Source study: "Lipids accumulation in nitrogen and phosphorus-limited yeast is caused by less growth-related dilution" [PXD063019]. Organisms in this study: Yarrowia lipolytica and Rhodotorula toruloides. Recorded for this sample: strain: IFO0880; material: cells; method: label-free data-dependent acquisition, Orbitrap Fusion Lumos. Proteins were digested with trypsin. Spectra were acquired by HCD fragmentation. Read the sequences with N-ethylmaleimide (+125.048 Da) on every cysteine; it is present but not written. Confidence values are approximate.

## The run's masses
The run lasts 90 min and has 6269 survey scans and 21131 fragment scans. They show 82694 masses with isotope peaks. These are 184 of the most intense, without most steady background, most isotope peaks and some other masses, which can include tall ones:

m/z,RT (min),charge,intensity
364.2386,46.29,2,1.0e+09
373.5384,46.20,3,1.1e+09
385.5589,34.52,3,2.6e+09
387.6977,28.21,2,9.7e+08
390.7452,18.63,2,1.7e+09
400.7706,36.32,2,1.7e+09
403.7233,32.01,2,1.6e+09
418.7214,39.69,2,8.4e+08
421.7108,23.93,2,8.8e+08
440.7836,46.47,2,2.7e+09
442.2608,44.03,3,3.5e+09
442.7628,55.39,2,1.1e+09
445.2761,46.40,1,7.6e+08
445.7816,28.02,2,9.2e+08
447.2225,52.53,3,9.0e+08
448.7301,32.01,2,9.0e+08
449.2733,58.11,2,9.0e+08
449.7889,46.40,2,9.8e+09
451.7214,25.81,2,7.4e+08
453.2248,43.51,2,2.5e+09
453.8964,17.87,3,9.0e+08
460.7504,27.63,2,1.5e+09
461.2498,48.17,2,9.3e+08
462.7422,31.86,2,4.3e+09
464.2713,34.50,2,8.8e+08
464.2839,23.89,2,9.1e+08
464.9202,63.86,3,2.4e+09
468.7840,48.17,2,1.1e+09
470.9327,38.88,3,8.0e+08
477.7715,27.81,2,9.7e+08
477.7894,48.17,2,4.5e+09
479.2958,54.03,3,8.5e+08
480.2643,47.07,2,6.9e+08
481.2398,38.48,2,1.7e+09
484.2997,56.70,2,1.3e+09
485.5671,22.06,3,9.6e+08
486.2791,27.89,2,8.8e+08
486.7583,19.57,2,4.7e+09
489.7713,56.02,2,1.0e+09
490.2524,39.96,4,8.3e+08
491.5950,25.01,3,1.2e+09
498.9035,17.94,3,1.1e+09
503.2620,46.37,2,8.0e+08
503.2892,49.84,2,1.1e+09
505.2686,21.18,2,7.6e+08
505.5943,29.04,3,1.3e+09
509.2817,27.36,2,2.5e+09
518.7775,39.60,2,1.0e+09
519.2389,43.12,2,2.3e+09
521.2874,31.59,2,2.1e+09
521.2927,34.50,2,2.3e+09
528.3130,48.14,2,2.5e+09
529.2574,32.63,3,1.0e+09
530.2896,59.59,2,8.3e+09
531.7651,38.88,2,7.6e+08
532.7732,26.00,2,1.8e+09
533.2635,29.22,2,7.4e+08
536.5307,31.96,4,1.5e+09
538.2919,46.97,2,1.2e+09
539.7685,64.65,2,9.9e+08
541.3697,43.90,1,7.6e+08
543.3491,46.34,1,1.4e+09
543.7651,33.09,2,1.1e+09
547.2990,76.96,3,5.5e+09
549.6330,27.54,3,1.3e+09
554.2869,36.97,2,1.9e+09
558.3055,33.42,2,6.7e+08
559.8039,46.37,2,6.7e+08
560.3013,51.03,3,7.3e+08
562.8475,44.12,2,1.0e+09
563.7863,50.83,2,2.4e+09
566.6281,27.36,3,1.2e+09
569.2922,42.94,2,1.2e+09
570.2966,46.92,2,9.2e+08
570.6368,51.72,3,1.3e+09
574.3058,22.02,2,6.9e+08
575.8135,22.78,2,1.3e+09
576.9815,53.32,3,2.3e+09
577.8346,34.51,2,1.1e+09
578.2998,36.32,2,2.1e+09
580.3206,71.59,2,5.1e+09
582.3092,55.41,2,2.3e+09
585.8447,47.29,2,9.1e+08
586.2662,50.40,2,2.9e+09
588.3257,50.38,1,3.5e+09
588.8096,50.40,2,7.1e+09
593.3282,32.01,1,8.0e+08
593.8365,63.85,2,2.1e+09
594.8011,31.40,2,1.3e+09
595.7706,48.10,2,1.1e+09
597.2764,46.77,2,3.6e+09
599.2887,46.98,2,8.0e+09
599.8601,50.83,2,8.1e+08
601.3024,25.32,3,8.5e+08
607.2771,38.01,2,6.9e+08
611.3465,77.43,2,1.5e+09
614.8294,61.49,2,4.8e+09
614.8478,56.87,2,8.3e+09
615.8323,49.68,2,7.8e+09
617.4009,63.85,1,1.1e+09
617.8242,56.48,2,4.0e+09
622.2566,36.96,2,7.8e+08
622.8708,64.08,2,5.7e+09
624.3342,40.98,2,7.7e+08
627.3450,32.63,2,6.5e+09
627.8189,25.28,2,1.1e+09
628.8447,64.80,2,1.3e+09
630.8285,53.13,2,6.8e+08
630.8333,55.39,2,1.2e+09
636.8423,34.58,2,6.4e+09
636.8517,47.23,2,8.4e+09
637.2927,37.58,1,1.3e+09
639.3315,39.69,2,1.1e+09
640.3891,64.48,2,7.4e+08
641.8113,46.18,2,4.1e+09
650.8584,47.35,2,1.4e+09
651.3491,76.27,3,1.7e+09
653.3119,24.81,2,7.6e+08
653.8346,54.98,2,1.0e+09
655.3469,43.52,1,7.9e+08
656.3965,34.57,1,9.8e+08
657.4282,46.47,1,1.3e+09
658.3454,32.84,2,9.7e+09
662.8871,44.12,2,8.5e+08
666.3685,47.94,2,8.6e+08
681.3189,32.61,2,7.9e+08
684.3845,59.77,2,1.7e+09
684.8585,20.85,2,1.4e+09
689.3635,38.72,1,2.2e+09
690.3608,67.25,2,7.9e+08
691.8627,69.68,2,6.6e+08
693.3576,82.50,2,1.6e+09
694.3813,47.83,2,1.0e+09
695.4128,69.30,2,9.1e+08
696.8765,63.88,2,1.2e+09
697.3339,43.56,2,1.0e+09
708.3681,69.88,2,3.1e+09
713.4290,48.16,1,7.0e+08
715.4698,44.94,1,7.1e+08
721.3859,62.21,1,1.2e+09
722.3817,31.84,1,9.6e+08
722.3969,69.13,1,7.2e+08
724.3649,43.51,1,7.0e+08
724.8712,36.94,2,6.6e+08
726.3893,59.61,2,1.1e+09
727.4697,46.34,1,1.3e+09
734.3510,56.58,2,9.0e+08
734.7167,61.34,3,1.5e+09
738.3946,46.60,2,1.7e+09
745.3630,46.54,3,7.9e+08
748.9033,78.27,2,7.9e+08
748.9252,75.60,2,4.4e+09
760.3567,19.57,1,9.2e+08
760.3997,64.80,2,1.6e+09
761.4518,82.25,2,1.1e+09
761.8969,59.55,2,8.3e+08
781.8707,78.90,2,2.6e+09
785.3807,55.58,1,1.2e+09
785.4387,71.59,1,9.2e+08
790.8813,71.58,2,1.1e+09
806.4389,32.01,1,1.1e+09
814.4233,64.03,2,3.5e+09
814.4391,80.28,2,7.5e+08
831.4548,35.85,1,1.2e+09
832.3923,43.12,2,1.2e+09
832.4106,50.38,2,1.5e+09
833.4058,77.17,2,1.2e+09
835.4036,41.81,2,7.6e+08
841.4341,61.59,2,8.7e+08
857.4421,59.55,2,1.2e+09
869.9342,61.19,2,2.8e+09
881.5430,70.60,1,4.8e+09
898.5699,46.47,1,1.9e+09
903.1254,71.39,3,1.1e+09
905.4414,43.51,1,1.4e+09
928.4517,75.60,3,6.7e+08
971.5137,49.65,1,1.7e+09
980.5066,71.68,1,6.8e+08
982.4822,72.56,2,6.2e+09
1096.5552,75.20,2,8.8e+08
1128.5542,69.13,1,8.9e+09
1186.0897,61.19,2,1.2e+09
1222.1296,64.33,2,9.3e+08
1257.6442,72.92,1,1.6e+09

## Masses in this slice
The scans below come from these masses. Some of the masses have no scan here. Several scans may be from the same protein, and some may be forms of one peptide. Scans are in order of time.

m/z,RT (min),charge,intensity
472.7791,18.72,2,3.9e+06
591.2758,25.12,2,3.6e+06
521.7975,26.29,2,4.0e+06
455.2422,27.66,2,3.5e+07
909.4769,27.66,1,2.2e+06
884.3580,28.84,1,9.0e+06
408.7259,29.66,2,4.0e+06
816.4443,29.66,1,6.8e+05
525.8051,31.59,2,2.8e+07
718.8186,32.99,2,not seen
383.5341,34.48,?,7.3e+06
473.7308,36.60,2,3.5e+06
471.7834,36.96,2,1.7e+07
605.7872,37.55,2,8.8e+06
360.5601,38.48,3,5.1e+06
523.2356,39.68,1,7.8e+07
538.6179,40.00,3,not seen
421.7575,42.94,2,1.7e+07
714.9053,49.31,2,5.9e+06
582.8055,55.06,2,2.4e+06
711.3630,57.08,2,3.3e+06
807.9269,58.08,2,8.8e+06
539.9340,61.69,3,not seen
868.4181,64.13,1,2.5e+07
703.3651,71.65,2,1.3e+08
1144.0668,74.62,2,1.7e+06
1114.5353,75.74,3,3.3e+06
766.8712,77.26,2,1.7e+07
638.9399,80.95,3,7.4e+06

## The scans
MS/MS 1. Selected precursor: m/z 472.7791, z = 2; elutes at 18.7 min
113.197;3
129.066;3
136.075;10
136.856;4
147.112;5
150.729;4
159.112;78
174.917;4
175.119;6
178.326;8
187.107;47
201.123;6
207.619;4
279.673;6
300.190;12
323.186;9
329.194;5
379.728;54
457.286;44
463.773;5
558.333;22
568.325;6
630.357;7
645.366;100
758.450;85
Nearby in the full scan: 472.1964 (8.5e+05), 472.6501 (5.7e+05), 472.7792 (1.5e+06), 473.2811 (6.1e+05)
Proposed sequence: SVISTPGRK
Certainty: firm, 99%
Labelled peaks: 147.112: y1 +K, 457.286: y4 +PGR, 558.333: y5 +T, 279.673: y5^2, 645.366: y6 +S, 323.186: y6^2, 758.450: y7 +I, 379.728: y7^2, 187.107: b2 +SV, 300.190: b3 +I, 159.112: a2, 463.773: precursor-H2O^2, 201.123: internal-IS

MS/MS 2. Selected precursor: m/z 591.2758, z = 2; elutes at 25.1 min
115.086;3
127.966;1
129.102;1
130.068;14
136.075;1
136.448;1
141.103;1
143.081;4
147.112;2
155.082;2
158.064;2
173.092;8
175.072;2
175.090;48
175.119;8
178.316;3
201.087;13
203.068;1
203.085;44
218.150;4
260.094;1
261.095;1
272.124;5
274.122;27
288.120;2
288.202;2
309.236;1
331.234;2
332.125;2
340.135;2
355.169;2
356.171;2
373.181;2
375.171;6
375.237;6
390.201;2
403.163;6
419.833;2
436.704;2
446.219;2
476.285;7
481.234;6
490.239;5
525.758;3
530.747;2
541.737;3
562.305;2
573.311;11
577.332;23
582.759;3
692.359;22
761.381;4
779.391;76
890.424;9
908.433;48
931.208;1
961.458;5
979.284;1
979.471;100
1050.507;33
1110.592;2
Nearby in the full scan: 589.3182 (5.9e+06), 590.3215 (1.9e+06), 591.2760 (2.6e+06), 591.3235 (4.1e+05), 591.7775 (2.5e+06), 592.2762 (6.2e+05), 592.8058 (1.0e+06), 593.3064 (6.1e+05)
Proposed sequence: MAAESDTTSIR
Certainty: firm, 99%
Labelled peaks: 175.119: y1 +R, 288.202: y2 +I, 375.237: y3 +S, 476.285: y4 +T, 577.332: y5 +T, 692.359: y6 +D, 779.391: y7 +S, 390.201: y7^2, 908.433: y8 +E, 979.471: y9 +A, 490.239: y9^2, 1050.507: y10 +A, 525.758: y10^2, 203.085: b2 +MA, 274.122: b3 +A, 403.163: b4 +E, 761.381: y7-H2O, 890.424: y8-H2O, 961.458: y9-H2O, 481.234: y9-H2O^2, 175.090: a2, 375.171: a4, 582.759: precursor-NH3^2, 115.086: internal-AA-CO, 143.081: internal-AA, 173.092: internal-AE-CO, 175.072: internal-SD-CO, 201.087: internal-AE, 203.068: internal-SD, 272.124: internal-AAE, 288.120: internal-AES

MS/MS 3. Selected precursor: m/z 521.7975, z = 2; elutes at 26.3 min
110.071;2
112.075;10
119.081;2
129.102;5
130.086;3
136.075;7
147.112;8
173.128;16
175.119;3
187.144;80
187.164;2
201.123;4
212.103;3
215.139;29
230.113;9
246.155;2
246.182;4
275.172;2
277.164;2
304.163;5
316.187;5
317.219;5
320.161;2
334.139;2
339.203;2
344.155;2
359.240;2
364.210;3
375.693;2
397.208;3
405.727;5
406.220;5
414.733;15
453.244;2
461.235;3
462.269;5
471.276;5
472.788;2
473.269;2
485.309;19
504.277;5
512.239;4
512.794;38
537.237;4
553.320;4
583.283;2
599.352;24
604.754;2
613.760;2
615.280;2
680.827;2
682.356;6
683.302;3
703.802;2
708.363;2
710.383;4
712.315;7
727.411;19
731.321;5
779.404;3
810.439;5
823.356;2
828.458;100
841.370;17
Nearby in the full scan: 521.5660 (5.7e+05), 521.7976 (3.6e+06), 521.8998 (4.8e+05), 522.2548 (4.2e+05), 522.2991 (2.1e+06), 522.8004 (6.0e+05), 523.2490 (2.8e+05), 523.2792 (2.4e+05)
Proposed sequence: TLTQNPAAVK
Certainty: firm, 99%
Labelled peaks: 147.112: y1 +K, 246.182: y2 +V, 317.219: y3 +A, 485.309: y5 +PA, 599.352: y6 +N, 727.411: y7 +Q, 364.210: y7^2, 828.458: y8 +T, 414.733: y8^2, 471.276: y9^2 +L, 215.139: b2 +TL, 316.187: b3 +T, 129.102: y1-H2O, 130.086: y1-NH3, 710.383: y7-NH3, 405.727: y8-H2O^2, 406.220: y8-NH3^2, 462.269: y9-H2O^2, 708.363: b7-H2O, 779.404: b8-H2O, 187.144: a2, 512.794: precursor-H2O^2, 212.103: internal-NP, 230.113: internal-TQ, 339.203: internal-PAAV, 344.155: internal-TQN

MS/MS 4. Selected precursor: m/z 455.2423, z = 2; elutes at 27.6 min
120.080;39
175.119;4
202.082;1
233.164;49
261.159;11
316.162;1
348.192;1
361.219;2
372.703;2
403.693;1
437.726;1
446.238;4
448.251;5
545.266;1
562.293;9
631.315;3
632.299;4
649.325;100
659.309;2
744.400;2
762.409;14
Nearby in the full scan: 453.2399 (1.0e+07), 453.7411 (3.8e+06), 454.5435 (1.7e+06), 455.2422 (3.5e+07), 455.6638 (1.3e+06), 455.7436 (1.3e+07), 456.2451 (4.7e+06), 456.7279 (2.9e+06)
Proposed sequence: FLSNSSVR
Certainty: firm, 99%
Labelled peaks: 175.119: y1 +R, 361.219: y3 +SV, 448.251: y4 +S, 562.293: y5 +N, 649.325: y6 +S, 762.409: y7 +L, 261.159: b2 +FL, 348.192: b3 +S, 545.266: y5-NH3, 631.315: y6-H2O, 632.299: y6-NH3, 316.162: y6-H2O^2, 744.400: y7-H2O, 372.703: y7-H2O^2, 233.164: a2, 446.238: precursor-H2O^2, 202.082: internal-SN, 120.080: imm F

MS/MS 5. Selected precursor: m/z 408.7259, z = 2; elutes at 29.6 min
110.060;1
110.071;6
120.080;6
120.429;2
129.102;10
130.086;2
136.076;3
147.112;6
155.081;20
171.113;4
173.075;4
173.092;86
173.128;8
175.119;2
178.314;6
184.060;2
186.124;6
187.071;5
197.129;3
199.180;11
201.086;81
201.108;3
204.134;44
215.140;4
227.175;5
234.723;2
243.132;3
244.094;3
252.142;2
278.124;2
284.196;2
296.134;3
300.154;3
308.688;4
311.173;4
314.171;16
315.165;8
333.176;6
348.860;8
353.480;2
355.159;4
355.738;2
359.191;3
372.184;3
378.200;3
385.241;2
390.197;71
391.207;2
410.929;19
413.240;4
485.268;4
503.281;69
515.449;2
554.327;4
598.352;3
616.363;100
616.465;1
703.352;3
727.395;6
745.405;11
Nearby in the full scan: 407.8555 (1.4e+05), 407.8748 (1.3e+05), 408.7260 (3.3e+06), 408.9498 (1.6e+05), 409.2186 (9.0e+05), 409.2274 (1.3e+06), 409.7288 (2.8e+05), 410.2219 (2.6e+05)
Proposed sequence: AELLGEGK
Certainty: firm, 99%
Labelled peaks: 147.112: y1 +K, 204.134: y2 +G, 333.176: y3 +E, 390.197: y4 +G, 503.281: y5 +L, 252.142: y5^2, 616.363: y6 +L, 308.688: y6^2, 745.405: y7 +E, 201.086: b2 +AE, 314.171: b3 +L, 129.102: y1-H2O, 130.086: y1-NH3, 186.124: y2-H2O, 315.165: y3-H2O, 372.184: y4-H2O, 485.268: y5-H2O, 598.352: y6-H2O, 727.395: y7-H2O, 173.092: a2, 171.113: internal-LG, 187.071: internal-GE, 199.180: internal-LL-CO, 215.140: internal-EL-CO, 227.175: internal-LL, 243.132: internal-EL, 244.094: internal-GEG, 284.196: internal-LLG, 300.154: internal-LGE, 413.240: internal-ELLG

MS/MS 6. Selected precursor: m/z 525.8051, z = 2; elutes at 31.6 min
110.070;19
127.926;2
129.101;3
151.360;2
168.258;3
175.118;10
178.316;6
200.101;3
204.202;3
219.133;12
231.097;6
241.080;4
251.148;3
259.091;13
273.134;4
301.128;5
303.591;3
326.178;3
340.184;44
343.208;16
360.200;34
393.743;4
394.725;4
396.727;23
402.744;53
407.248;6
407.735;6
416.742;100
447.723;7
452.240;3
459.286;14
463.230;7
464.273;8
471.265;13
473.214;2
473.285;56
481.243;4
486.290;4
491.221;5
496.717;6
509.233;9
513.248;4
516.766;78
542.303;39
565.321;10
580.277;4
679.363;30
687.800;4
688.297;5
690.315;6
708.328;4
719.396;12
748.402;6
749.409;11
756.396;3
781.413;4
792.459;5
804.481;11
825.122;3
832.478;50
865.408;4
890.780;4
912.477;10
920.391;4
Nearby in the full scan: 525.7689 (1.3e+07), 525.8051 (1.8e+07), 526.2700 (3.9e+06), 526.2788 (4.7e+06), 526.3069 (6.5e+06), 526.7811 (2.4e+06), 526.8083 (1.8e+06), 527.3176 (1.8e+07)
Proposed sequence: LRHTGPGLLS
Certainty: firm, 98%
Labelled peaks: 219.133: y2 +LS, 486.290: y5 +PGL, 781.413: y8 +HTG, 407.248: b3 +LRH, 565.321: b5 +TG, 719.396: b7 +PG, 360.200: b7^2, 832.478: b8 +L, 416.742: b8^2, 473.285: b9^2 +L, 407.735: b8-H2O^2, 464.273: b9-H2O^2, 804.481: a8, 110.070: imm H

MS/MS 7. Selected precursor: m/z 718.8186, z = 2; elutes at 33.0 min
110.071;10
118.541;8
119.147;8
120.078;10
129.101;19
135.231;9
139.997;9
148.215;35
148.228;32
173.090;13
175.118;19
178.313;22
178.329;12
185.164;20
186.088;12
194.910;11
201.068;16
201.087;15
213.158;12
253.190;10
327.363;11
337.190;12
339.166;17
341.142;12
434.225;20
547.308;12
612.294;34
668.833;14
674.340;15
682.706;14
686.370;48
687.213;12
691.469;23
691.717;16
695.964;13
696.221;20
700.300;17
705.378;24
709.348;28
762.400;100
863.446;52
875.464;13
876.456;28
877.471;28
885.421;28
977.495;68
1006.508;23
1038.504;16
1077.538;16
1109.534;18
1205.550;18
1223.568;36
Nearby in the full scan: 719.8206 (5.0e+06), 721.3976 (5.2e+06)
Proposed sequence: SGSCNTGSALDTAK
Certainty: firm, 99%
Labelled peaks: 434.225: y4, 547.308: y5 +L, 705.378: y7 +SA, 762.400: y8 +G, 863.446: y9 +T, 977.495: y10 +N, 1205.550: y11 +C, 129.101: y1-H2O

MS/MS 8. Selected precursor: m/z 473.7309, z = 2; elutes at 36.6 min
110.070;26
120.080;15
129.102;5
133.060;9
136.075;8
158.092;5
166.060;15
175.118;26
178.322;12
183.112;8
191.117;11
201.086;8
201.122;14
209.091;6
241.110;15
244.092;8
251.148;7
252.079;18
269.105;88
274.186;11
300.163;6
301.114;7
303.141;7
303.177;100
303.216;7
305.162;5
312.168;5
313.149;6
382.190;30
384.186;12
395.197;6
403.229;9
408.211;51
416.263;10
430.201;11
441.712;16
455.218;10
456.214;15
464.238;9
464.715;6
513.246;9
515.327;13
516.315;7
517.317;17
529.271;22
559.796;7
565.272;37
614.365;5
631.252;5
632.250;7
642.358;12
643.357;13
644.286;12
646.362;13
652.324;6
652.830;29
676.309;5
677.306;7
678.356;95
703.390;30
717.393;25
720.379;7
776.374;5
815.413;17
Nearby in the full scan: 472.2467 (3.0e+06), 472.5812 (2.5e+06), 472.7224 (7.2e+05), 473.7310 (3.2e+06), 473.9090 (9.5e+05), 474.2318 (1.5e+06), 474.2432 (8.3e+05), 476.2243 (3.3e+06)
Proposed sequence: MHLFDQR
Certainty: good, 95%
Labelled peaks: 175.118: y1 +R, 303.177: y2 +Q, 565.272: y4 +FD, 678.356: y5 +L, 815.413: y6 +H, 408.211: y6^2, 269.105: b2 +MH, 382.190: b3 +L, 644.286: b5 +FD, 158.092: y1-NH3, 241.110: a2, 244.092: internal-DQ, 251.148: internal-HL, 513.246: internal-HLFD, 110.070: imm H, 120.080: imm F

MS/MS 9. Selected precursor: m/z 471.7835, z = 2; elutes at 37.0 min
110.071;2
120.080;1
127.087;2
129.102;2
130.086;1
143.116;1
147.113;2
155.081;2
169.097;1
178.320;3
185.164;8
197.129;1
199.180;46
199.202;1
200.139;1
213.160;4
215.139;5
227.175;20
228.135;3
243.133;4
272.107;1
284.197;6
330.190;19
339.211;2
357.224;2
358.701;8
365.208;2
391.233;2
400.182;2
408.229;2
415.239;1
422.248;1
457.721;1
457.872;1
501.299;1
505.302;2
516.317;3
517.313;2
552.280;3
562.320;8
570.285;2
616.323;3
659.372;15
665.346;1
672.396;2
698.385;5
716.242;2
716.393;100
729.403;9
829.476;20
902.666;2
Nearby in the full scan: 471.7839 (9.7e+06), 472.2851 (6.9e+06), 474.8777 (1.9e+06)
Proposed sequence: ILGPGGSTLK
Certainty: firm, 99%
Labelled peaks: 147.113: y1 +K, 505.302: y5, 562.320: y6 +G, 659.372: y7 +P, 330.190: y7^2, 716.393: y8 +G, 358.701: y8^2, 829.476: y9 +L, 415.239: y9^2, 227.175: b2 +IL, 284.197: b3 +G, 129.102: y1-H2O, 130.086: y1-NH3, 698.385: y8-H2O, 199.180: a2, 127.087: internal-GP-CO, 155.081: internal-GP, 197.129: internal-TL-H2O, 215.139: internal-TL, 400.182: internal-PGGST

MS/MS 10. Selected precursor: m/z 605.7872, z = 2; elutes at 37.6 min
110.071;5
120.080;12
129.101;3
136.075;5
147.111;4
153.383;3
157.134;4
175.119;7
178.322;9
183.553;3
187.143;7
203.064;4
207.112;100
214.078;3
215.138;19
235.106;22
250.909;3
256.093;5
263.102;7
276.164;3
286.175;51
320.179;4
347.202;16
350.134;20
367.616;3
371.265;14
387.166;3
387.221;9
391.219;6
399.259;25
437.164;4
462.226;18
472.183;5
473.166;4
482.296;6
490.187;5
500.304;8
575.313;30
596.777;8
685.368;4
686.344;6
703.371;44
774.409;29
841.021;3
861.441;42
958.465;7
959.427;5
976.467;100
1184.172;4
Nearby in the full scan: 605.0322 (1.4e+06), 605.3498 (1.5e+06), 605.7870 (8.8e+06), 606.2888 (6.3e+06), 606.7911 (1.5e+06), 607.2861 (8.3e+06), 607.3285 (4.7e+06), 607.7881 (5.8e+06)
Proposed sequence: SFDSAQLDATR
Certainty: firm, 99%
Labelled peaks: 175.119: y1 +R, 276.164: y2 +T, 347.202: y3 +A, 462.226: y4 +D, 575.313: y5 +L, 703.371: y6 +Q, 774.409: y7 +A, 861.441: y8 +S, 976.467: y9 +D, 235.106: b2 +SF, 350.134: b3 +D, 437.164: b4 +S, 685.368: y6-H2O, 686.344: y6-NH3, 958.465: y9-H2O, 490.187: b5-H2O, 207.112: a2, 596.777: precursor-H2O^2, 203.064: internal-DS, 263.102: internal-FD, 120.080: imm F

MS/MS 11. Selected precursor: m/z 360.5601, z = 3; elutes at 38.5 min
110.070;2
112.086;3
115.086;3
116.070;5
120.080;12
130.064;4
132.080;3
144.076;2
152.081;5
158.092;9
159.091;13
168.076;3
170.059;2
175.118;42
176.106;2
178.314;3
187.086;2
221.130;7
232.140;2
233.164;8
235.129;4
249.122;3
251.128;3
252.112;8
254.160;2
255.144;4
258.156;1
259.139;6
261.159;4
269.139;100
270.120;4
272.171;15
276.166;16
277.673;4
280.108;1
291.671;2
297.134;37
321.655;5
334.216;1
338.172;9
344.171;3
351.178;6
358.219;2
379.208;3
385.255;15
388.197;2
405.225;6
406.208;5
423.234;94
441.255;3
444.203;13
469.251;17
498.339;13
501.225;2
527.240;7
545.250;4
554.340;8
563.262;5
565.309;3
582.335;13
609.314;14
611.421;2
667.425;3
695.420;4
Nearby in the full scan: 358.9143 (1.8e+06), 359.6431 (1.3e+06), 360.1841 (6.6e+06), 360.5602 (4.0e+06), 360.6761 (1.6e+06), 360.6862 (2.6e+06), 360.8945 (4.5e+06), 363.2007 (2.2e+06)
Proposed sequence: PRSQLLLPR
Certainty: firm, 99%
Labelled peaks: 175.118: y1 +R, 272.171: y2 +P, 385.255: y3 +L, 498.339: y4 +L, 611.421: y5 +L, 254.160: b2 +PR, 469.251: b4 +SQ, 235.129: b4^2, 582.335: b5 +L, 291.671: b5^2, 695.420: b6 +L, 158.092: y1-NH3, 255.144: y2-NH3, 565.309: b5-NH3, 441.255: a4, 554.340: a5, 667.425: a6, 112.086: imm R-NH3

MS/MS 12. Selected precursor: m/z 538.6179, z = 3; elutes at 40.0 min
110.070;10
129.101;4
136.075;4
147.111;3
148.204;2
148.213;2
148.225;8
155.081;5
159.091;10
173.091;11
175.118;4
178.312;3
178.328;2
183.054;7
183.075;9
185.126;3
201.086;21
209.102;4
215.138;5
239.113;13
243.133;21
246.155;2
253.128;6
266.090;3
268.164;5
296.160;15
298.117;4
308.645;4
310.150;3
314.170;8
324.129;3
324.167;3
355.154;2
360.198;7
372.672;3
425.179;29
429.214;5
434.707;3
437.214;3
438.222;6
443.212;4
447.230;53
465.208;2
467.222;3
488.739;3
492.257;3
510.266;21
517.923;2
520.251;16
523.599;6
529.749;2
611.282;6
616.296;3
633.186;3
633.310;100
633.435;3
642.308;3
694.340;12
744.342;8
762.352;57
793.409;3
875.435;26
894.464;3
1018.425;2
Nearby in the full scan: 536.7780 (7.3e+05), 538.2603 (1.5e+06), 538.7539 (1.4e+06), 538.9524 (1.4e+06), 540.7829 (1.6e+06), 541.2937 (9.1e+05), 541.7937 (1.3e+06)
Proposed sequence: unassigned

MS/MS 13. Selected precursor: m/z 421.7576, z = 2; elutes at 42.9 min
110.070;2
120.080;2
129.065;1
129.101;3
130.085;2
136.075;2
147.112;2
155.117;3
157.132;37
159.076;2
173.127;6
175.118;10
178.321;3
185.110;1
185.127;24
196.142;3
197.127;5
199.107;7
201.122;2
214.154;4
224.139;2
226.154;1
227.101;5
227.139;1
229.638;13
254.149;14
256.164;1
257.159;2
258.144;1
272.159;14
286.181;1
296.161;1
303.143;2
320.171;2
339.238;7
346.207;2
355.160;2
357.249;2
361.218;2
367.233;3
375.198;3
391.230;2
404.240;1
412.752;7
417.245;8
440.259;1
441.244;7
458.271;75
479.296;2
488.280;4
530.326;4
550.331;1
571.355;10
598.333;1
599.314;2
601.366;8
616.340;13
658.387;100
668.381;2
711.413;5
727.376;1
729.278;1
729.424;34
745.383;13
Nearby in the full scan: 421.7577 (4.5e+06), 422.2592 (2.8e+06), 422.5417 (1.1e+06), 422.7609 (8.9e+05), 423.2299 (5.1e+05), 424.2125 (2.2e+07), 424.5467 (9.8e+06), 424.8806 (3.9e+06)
Proposed sequence: LASLPSVR
Certainty: good, 95%
Labelled peaks: 175.118: y1 +R, 361.218: y3 +SV, 458.271: y4 +P, 229.638: y4^2, 571.355: y5 +L, 286.181: y5^2, 658.387: y6 +S, 729.424: y7 +A, 185.127: b2 +LA, 272.159: b3 +S, 257.159: y2-NH3, 440.259: y4-H2O, 441.244: y4-NH3, 711.413: y7-H2O, 254.149: b3-H2O, 367.233: b4-H2O, 157.132: a2, 412.752: precursor-H2O^2, 159.076: internal-AS, 173.127: internal-SL-CO, 201.122: internal-SL

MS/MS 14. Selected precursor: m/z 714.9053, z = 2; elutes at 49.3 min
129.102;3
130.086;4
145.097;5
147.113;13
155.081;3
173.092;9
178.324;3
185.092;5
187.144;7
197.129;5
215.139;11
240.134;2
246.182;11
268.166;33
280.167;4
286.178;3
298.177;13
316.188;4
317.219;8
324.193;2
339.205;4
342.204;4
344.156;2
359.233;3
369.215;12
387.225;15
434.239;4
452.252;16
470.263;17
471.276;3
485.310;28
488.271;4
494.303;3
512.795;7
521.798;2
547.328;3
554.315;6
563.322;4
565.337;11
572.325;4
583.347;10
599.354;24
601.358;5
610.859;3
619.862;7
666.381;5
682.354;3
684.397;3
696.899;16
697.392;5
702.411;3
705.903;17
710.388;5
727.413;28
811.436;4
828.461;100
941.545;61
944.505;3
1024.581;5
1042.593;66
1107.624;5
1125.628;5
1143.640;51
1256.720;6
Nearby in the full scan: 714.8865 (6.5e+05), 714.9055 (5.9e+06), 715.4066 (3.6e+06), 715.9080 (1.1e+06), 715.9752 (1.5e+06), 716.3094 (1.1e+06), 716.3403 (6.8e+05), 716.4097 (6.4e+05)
Compared with scan 3, this peptide measures about 386.22 Da heavier. Recurring here: scan 3's y1, y2, y3, y5, y6, y7, y8 and y9^2. Moved by the same mass: that scan's b2 to 601.358 (b6 here), b3 to 702.411 (b7 here).
Proposed sequence: ATLTTLTQNPAAVK
Certainty: firm, 99%
Labelled peaks: 147.113: y1 +K, 246.182: y2 +V, 317.219: y3 +A, 485.310: y5 +PA, 599.354: y6 +N, 727.413: y7 +Q, 828.461: y8 +T, 941.545: y9 +L, 471.276: y9^2, 1042.593: y10 +T, 521.798: y10^2, 1143.640: y11 +T, 572.325: y11^2, 1256.720: y12 +L, 173.092: b2 +AT, 286.178: b3 +L, 387.225: b4 +T, 488.271: b5 +T, 601.358: b6 +L, 702.411: b7 +T, 944.505: b9 +QN, 129.102: y1-H2O, 130.086: y1-NH3, 710.388: y7-NH3, 811.436: y8-NH3, 1024.581: y10-H2O, 512.795: y10-H2O^2, 1125.628: y11-H2O, 563.322: y11-H2O^2, 619.862: y12-H2O^2, 155.081: b2-H2O, 268.166: b3-H2O, 369.215: b4-H2O, 470.263: b5-H2O, 583.347: b6-H2O, 684.397: b7-H2O, 145.097: a2, 359.233: a4, 705.903: precursor-H2O^2, 187.144: internal-TL-CO, 197.129: internal-TL-H2O, 215.139: internal-TL, 240.134: internal-PAA, 298.177: internal-TLT-H2O, 316.188: internal-TLT, 339.205: internal-PAAV, 344.156: internal-TQN

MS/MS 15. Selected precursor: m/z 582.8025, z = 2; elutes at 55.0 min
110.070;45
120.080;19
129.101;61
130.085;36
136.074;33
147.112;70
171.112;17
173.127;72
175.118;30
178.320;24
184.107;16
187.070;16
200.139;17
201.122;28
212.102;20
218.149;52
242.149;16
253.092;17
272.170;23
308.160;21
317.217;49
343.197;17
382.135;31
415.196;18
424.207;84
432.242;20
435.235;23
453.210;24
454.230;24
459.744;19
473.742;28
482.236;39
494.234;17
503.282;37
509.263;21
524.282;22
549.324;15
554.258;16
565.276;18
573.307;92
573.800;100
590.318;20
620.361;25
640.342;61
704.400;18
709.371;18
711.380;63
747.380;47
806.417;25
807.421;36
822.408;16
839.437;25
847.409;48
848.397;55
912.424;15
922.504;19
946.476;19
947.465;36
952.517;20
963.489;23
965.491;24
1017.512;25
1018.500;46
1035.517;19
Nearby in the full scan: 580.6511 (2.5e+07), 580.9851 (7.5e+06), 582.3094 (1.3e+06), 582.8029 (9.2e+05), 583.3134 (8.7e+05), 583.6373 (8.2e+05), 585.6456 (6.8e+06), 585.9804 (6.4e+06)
Proposed sequence: no confident match

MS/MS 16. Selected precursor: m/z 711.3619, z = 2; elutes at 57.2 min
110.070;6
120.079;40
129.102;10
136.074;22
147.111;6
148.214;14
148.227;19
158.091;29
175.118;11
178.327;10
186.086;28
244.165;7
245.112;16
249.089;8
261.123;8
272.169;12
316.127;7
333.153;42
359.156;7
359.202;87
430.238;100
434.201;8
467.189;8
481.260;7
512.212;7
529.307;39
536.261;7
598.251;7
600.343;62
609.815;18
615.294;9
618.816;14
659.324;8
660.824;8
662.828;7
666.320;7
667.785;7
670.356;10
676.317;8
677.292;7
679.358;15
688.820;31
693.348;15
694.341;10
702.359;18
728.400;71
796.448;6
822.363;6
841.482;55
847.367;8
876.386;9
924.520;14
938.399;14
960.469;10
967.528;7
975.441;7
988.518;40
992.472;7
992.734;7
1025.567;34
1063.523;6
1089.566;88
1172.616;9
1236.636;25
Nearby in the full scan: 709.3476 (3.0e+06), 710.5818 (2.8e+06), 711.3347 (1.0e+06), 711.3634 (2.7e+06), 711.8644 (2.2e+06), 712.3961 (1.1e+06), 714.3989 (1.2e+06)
Proposed sequence: NAFTM[+15.9949]LQAVAPSR
Certainty: firm, 99%
Labelled peaks: 175.118: y1 +R, 359.202: y3 +PS, 430.238: y4 +A, 529.307: y5 +V, 600.343: y6 +A, 728.400: y7 +Q, 841.482: y8 +L, 988.518: y9 +M[+15.9949], 1089.566: y10 +T, 1236.636: y11 +F, 618.816: y11^2, 186.086: b2 +NA, 333.153: b3 +F, 434.201: b4 +T, 992.472: b9, 1063.523: b10 +A, 924.520: y9-CH4SO, 1025.567: y10-CH4SO, 609.815: y11-H2O^2, 316.127: b3-NH3, 677.292: b6-NH3, 876.386: b8-NH3, 158.091: a2, 679.358: precursor-CH4SO^2, 702.359: precursor-H2O^2, 249.089: internal-TM[+15.9949], 261.123: internal-M[+15.9949]L, 467.189: internal-AFTM[+15.9949], 120.079: imm F

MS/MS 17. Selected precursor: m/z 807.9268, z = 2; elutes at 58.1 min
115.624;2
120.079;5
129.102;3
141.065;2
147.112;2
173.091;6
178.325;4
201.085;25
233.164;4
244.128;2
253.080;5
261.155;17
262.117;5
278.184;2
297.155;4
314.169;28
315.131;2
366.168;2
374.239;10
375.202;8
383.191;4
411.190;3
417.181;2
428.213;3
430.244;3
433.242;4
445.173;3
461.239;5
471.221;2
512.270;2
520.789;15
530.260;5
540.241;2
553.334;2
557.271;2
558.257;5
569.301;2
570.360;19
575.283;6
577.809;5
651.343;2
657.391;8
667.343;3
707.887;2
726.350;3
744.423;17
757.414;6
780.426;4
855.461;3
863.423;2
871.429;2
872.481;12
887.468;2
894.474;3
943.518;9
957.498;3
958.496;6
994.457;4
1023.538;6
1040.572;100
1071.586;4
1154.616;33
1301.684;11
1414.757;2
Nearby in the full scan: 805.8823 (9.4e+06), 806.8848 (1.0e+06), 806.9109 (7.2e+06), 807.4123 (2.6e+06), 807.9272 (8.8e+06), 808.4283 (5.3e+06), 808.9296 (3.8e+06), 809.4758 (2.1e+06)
Proposed sequence: AELFNPAQSSPVINK
Certainty: firm, 99%
Labelled peaks: 147.112: y1 +K, 261.155: y2 +N, 374.239: y3 +I, 570.360: y5 +PV, 657.391: y6 +S, 744.423: y7 +S, 872.481: y8 +Q, 943.518: y9 +A, 1040.572: y10 +P, 520.789: y10^2, 1154.616: y11 +N, 577.809: y11^2, 1301.684: y12 +F, 651.343: y12^2, 1414.757: y13 +L, 707.887: y13^2, 201.085: b2 +AE, 314.169: b3 +L, 461.239: b4 +F, 575.283: b5 +N, 871.429: b8 +PAQ, 129.102: y1-H2O, 244.128: y2-NH3, 553.334: y5-NH3, 855.461: y8-NH3, 1023.538: y10-NH3, 512.270: y10-NH3^2, 569.301: y11-NH3^2, 557.271: b5-H2O, 558.257: b5-NH3, 726.350: b7-NH3, 173.091: a2, 433.242: a4, 262.117: internal-FN, 297.155: internal-PAQ, 375.202: internal-LFN, 471.221: internal-PAQSS, 120.079: imm F

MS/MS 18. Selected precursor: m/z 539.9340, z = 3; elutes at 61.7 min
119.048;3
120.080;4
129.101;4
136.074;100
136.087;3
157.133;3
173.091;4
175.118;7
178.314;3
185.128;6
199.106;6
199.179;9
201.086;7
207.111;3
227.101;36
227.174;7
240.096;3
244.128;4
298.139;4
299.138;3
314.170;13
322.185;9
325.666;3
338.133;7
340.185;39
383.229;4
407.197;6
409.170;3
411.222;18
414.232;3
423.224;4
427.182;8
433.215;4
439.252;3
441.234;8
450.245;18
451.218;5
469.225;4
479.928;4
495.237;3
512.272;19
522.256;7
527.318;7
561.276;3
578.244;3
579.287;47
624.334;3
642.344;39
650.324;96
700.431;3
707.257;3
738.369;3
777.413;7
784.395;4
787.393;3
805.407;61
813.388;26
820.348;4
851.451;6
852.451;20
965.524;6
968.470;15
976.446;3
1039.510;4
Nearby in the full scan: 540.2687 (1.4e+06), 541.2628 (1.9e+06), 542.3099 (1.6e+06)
Proposed sequence: KVDALDYYAEQFR
Certainty: firm, 99%
Labelled peaks: 175.118: y1 +R, 322.185: y2 +F, 450.245: y3 +Q, 579.287: y4 +E, 650.324: y5 +A, 325.666: y5^2, 813.388: y6 +Y, 407.197: y6^2, 976.446: y7 +Y, 414.232: b4, 527.318: b5 +L, 642.344: b6 +D, 805.407: b7 +Y, 968.470: b8 +Y, 1039.510: b9 +A, 433.215: y3-NH3, 561.276: y4-H2O, 199.106: b4-NH3^2, 624.334: b6-H2O, 787.393: b7-H2O, 777.413: a7, 157.133: internal-AL-CO, 173.091: internal-AE-CO, 185.128: internal-AL, 201.086: internal-AE, 120.080: imm F, 136.074: imm Y

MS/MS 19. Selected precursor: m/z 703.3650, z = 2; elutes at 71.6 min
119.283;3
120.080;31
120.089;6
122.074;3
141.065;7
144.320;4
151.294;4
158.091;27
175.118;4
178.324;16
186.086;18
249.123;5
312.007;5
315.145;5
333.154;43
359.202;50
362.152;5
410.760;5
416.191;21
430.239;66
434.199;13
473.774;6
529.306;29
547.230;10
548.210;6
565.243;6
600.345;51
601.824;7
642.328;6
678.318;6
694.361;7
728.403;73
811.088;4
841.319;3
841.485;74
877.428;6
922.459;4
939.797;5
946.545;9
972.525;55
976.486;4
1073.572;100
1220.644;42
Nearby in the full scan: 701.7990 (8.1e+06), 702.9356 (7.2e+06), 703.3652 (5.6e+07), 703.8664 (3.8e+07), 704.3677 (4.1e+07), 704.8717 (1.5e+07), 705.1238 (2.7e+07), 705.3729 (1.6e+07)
Relative to scan 16, the neutral mass is about 15.99 Da lighter. The peaks in common include that scan's b4, y1, y3, y4, y5, y6, y7 and y8. Moved by the same mass: scan 16's b9 to 976.486, y9 to 972.525, y10 to 1073.572, y11 to 1220.644.
Proposed sequence: NAFTMLQAVAPSR
Certainty: firm, 99%
Labelled peaks: 175.118: y1 +R, 359.202: y3 +PS, 430.239: y4 +A, 529.306: y5 +V, 600.345: y6 +A, 728.403: y7 +Q, 841.485: y8 +L, 972.525: y9 +M, 1073.572: y10 +T, 1220.644: y11 +F, 186.086: b2 +NA, 333.154: b3 +F, 434.199: b4 +T, 565.243: b5 +M, 678.318: b6 +L, 877.428: b8 +QA, 976.486: b9 +V, 601.824: y11-H2O^2, 315.145: b3-H2O, 416.191: b4-H2O, 547.230: b5-H2O, 548.210: b5-NH3, 158.091: a2, 694.361: precursor-H2O^2, 249.123: internal-FT, 120.080: imm F

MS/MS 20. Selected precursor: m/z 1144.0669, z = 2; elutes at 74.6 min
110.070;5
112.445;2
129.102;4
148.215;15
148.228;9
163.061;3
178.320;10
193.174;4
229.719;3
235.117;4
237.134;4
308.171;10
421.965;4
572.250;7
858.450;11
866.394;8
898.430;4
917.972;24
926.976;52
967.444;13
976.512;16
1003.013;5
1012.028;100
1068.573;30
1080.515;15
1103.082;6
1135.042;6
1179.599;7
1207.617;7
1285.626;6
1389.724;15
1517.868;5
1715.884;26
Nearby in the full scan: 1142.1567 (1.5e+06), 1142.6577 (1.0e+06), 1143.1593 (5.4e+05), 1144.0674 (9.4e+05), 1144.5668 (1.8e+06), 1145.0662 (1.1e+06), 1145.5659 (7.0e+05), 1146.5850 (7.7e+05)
Proposed sequence: unassigned

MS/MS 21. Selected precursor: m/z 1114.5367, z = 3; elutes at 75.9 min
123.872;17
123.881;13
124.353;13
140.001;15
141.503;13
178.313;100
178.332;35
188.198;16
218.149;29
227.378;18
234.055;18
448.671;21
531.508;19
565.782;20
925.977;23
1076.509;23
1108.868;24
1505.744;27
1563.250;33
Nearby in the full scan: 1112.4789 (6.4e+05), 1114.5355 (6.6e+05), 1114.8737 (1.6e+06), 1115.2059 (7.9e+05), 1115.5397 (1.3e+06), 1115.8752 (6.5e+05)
Proposed sequence: no reliable match

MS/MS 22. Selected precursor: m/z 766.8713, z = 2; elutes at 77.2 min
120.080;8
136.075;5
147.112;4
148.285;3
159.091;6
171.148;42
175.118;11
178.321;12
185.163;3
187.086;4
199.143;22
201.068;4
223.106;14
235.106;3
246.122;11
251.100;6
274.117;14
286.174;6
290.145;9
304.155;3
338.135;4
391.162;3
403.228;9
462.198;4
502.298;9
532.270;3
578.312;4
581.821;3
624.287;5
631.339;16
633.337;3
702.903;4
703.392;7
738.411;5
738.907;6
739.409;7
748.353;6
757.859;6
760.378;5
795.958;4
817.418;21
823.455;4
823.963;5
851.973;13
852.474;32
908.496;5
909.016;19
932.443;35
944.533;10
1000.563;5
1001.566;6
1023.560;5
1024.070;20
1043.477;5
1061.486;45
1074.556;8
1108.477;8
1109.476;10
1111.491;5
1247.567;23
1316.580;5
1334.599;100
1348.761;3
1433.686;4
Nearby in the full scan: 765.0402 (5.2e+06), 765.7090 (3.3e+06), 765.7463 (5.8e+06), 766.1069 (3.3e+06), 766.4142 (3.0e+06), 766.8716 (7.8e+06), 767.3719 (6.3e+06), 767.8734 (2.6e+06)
Proposed sequence: VVSWEDWEVIDR
Certainty: firm, 99%
Labelled peaks: 175.118: y1 +R, 290.145: y2 +D, 403.228: y3 +I, 502.298: y4 +V, 631.339: y5 +E, 817.418: y6 +W, 932.443: y7 +D, 1061.486: y8 +E, 1247.567: y9 +W, 624.287: y9^2, 1334.599: y10 +S, 199.143: b2 +VV, 286.174: b3 +S, 1043.477: y8-H2O, 1316.580: y10-H2O, 171.148: a2, 757.859: precursor-H2O^2, 246.122: internal-SW-CO, 274.117: internal-SW, 159.091: imm W

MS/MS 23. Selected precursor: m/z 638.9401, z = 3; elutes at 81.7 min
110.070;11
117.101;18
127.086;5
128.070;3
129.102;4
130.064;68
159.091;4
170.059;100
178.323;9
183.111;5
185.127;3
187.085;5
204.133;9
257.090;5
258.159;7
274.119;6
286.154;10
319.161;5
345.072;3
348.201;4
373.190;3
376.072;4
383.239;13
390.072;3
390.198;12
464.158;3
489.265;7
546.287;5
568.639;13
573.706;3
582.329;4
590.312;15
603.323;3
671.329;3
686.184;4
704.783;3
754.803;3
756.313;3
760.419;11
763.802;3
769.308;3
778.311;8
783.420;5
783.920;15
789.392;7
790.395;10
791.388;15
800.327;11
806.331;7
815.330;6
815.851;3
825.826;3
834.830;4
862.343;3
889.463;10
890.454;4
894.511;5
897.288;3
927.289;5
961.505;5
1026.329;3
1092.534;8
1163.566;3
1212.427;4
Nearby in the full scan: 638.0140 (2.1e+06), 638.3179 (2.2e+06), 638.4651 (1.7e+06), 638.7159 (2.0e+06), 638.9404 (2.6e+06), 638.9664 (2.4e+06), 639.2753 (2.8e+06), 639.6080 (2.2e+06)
Proposed sequence: no peptide assigned

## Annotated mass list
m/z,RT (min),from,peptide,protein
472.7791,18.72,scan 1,SVISTPGRK,BY PROTMAP: gi|472584223|gb|EMS21829.1| DUF221 domain containing membrane protein [Rhodosporidium toruloides NP11] gi|647394451|emb|CDR35681.1| RHTO0S01e04764g1_1 [Rhodosporidium toruloides] (A0A0K3CLY2)
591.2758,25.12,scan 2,MAAESDTTSIR,Coatomer subunit beta (A0A0K3CQN5)
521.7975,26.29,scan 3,TLTQNPAAVK,Coatomer subunit beta (A0A0K3CQN5)
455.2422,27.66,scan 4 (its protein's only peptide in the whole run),FLSNSSVR,HotDog domain-containing protein (A0A0K3CM91) (rests on one peptide)
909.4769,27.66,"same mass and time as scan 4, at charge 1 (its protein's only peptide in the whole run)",FLSNSSVR,HotDog domain-containing protein (A0A0K3CM91) (rests on one peptide)
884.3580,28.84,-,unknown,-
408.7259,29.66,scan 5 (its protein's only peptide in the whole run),AELLGEGK,Cystathionine gamma-synthase (A0A2T0A472) (rests on one peptide)
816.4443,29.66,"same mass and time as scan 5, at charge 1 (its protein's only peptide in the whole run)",AELLGEGK,Cystathionine gamma-synthase (A0A2T0A472) (rests on one peptide)
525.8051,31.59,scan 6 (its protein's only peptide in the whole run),LRHTGPGLLS,Peptidyl-prolyl cis-trans isomerase (A0A0K3C6R4) (rests on one peptide)
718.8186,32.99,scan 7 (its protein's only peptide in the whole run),SGSCNTGSALDTAK,Disintegrin and metalloproteinase domain-containing protein B (A0A0K3CBW8) (rests on one peptide)
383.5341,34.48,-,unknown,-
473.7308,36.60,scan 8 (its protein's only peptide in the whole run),MHLFDQR,Phosphatidic acid phosphatase type 2/haloperoxidase domain-containing protein (A0A0K3CBR4) (rests on one peptide)
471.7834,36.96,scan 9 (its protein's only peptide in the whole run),ILGPGGSTLK,KRR1 small subunit processome component (A0A0K3CC05) (rests on one peptide)
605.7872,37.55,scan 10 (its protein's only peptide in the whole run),SFDSAQLDATR,Transport protein Avl9-domain containing protein (A0A0K3CJU6) (rests on one peptide)
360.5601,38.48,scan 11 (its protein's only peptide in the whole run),PRSQLLLPR,Putative glycerol-3-phosphate O-acyltransferase (A0A0K3CHG4) (rests on one peptide)
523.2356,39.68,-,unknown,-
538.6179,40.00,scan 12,unknown,-
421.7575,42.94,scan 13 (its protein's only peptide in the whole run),LASLPSVR,Uncharacterized protein (A0A0K3CKZ6) (rests on one peptide)
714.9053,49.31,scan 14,ATLTTLTQNPAAVK,Coatomer subunit beta (A0A0K3CQN5)
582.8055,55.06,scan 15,unknown,-
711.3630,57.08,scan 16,NAFTM[+15.9949]LQAVAPSR,Coatomer subunit beta (A0A0K3CQN5)
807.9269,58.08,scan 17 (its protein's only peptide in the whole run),AELFNPAQSSPVINK,Lincomycin-condensing protein lmbA (A0A0K3CMQ4) (rests on one peptide)
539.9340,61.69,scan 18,KVDALDYYAEQFR,BY PROTMAP: gi|472584223|gb|EMS21829.1| DUF221 domain containing membrane protein [Rhodosporidium toruloides NP11] gi|647394451|emb|CDR35681.1| RHTO0S01e04764g1_1 [Rhodosporidium toruloides] (A0A0K3CLY2)
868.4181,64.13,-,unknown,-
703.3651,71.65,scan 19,NAFTMLQAVAPSR,Coatomer subunit beta (A0A0K3CQN5)
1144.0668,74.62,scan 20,unknown,-
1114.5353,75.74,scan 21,unknown,-
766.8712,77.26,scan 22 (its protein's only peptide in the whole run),VVSWEDWEVIDR,"NADPH:adrenodoxin oxidoreductase, mitochondrial (A0A0K3CKM0) (rests on one peptide)"
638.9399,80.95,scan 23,unknown,-

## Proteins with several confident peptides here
- Scans 1 and 18: 2 peptides of BY PROTMAP: gi|472584223|gb|EMS21829.1| DUF221 domain containing membrane protein [Rhodosporidium toruloides NP11] gi|647394451|emb|CDR35681.1| RHTO0S01e04764g1_1 [Rhodosporidium toruloides] (FGENESH: predicted gene_10.148, A0A0K3CLY2). These scans cover residues 381-389 and 401-413 of its 1031 residues.
- Scans 2, 3, 14, 16 and 19: 4 peptides of Coatomer subunit beta (FGENESH: predicted gene_17.7, A0A0K3CQN5). These scans cover residues 185-208 and 272-285 of its 977 residues.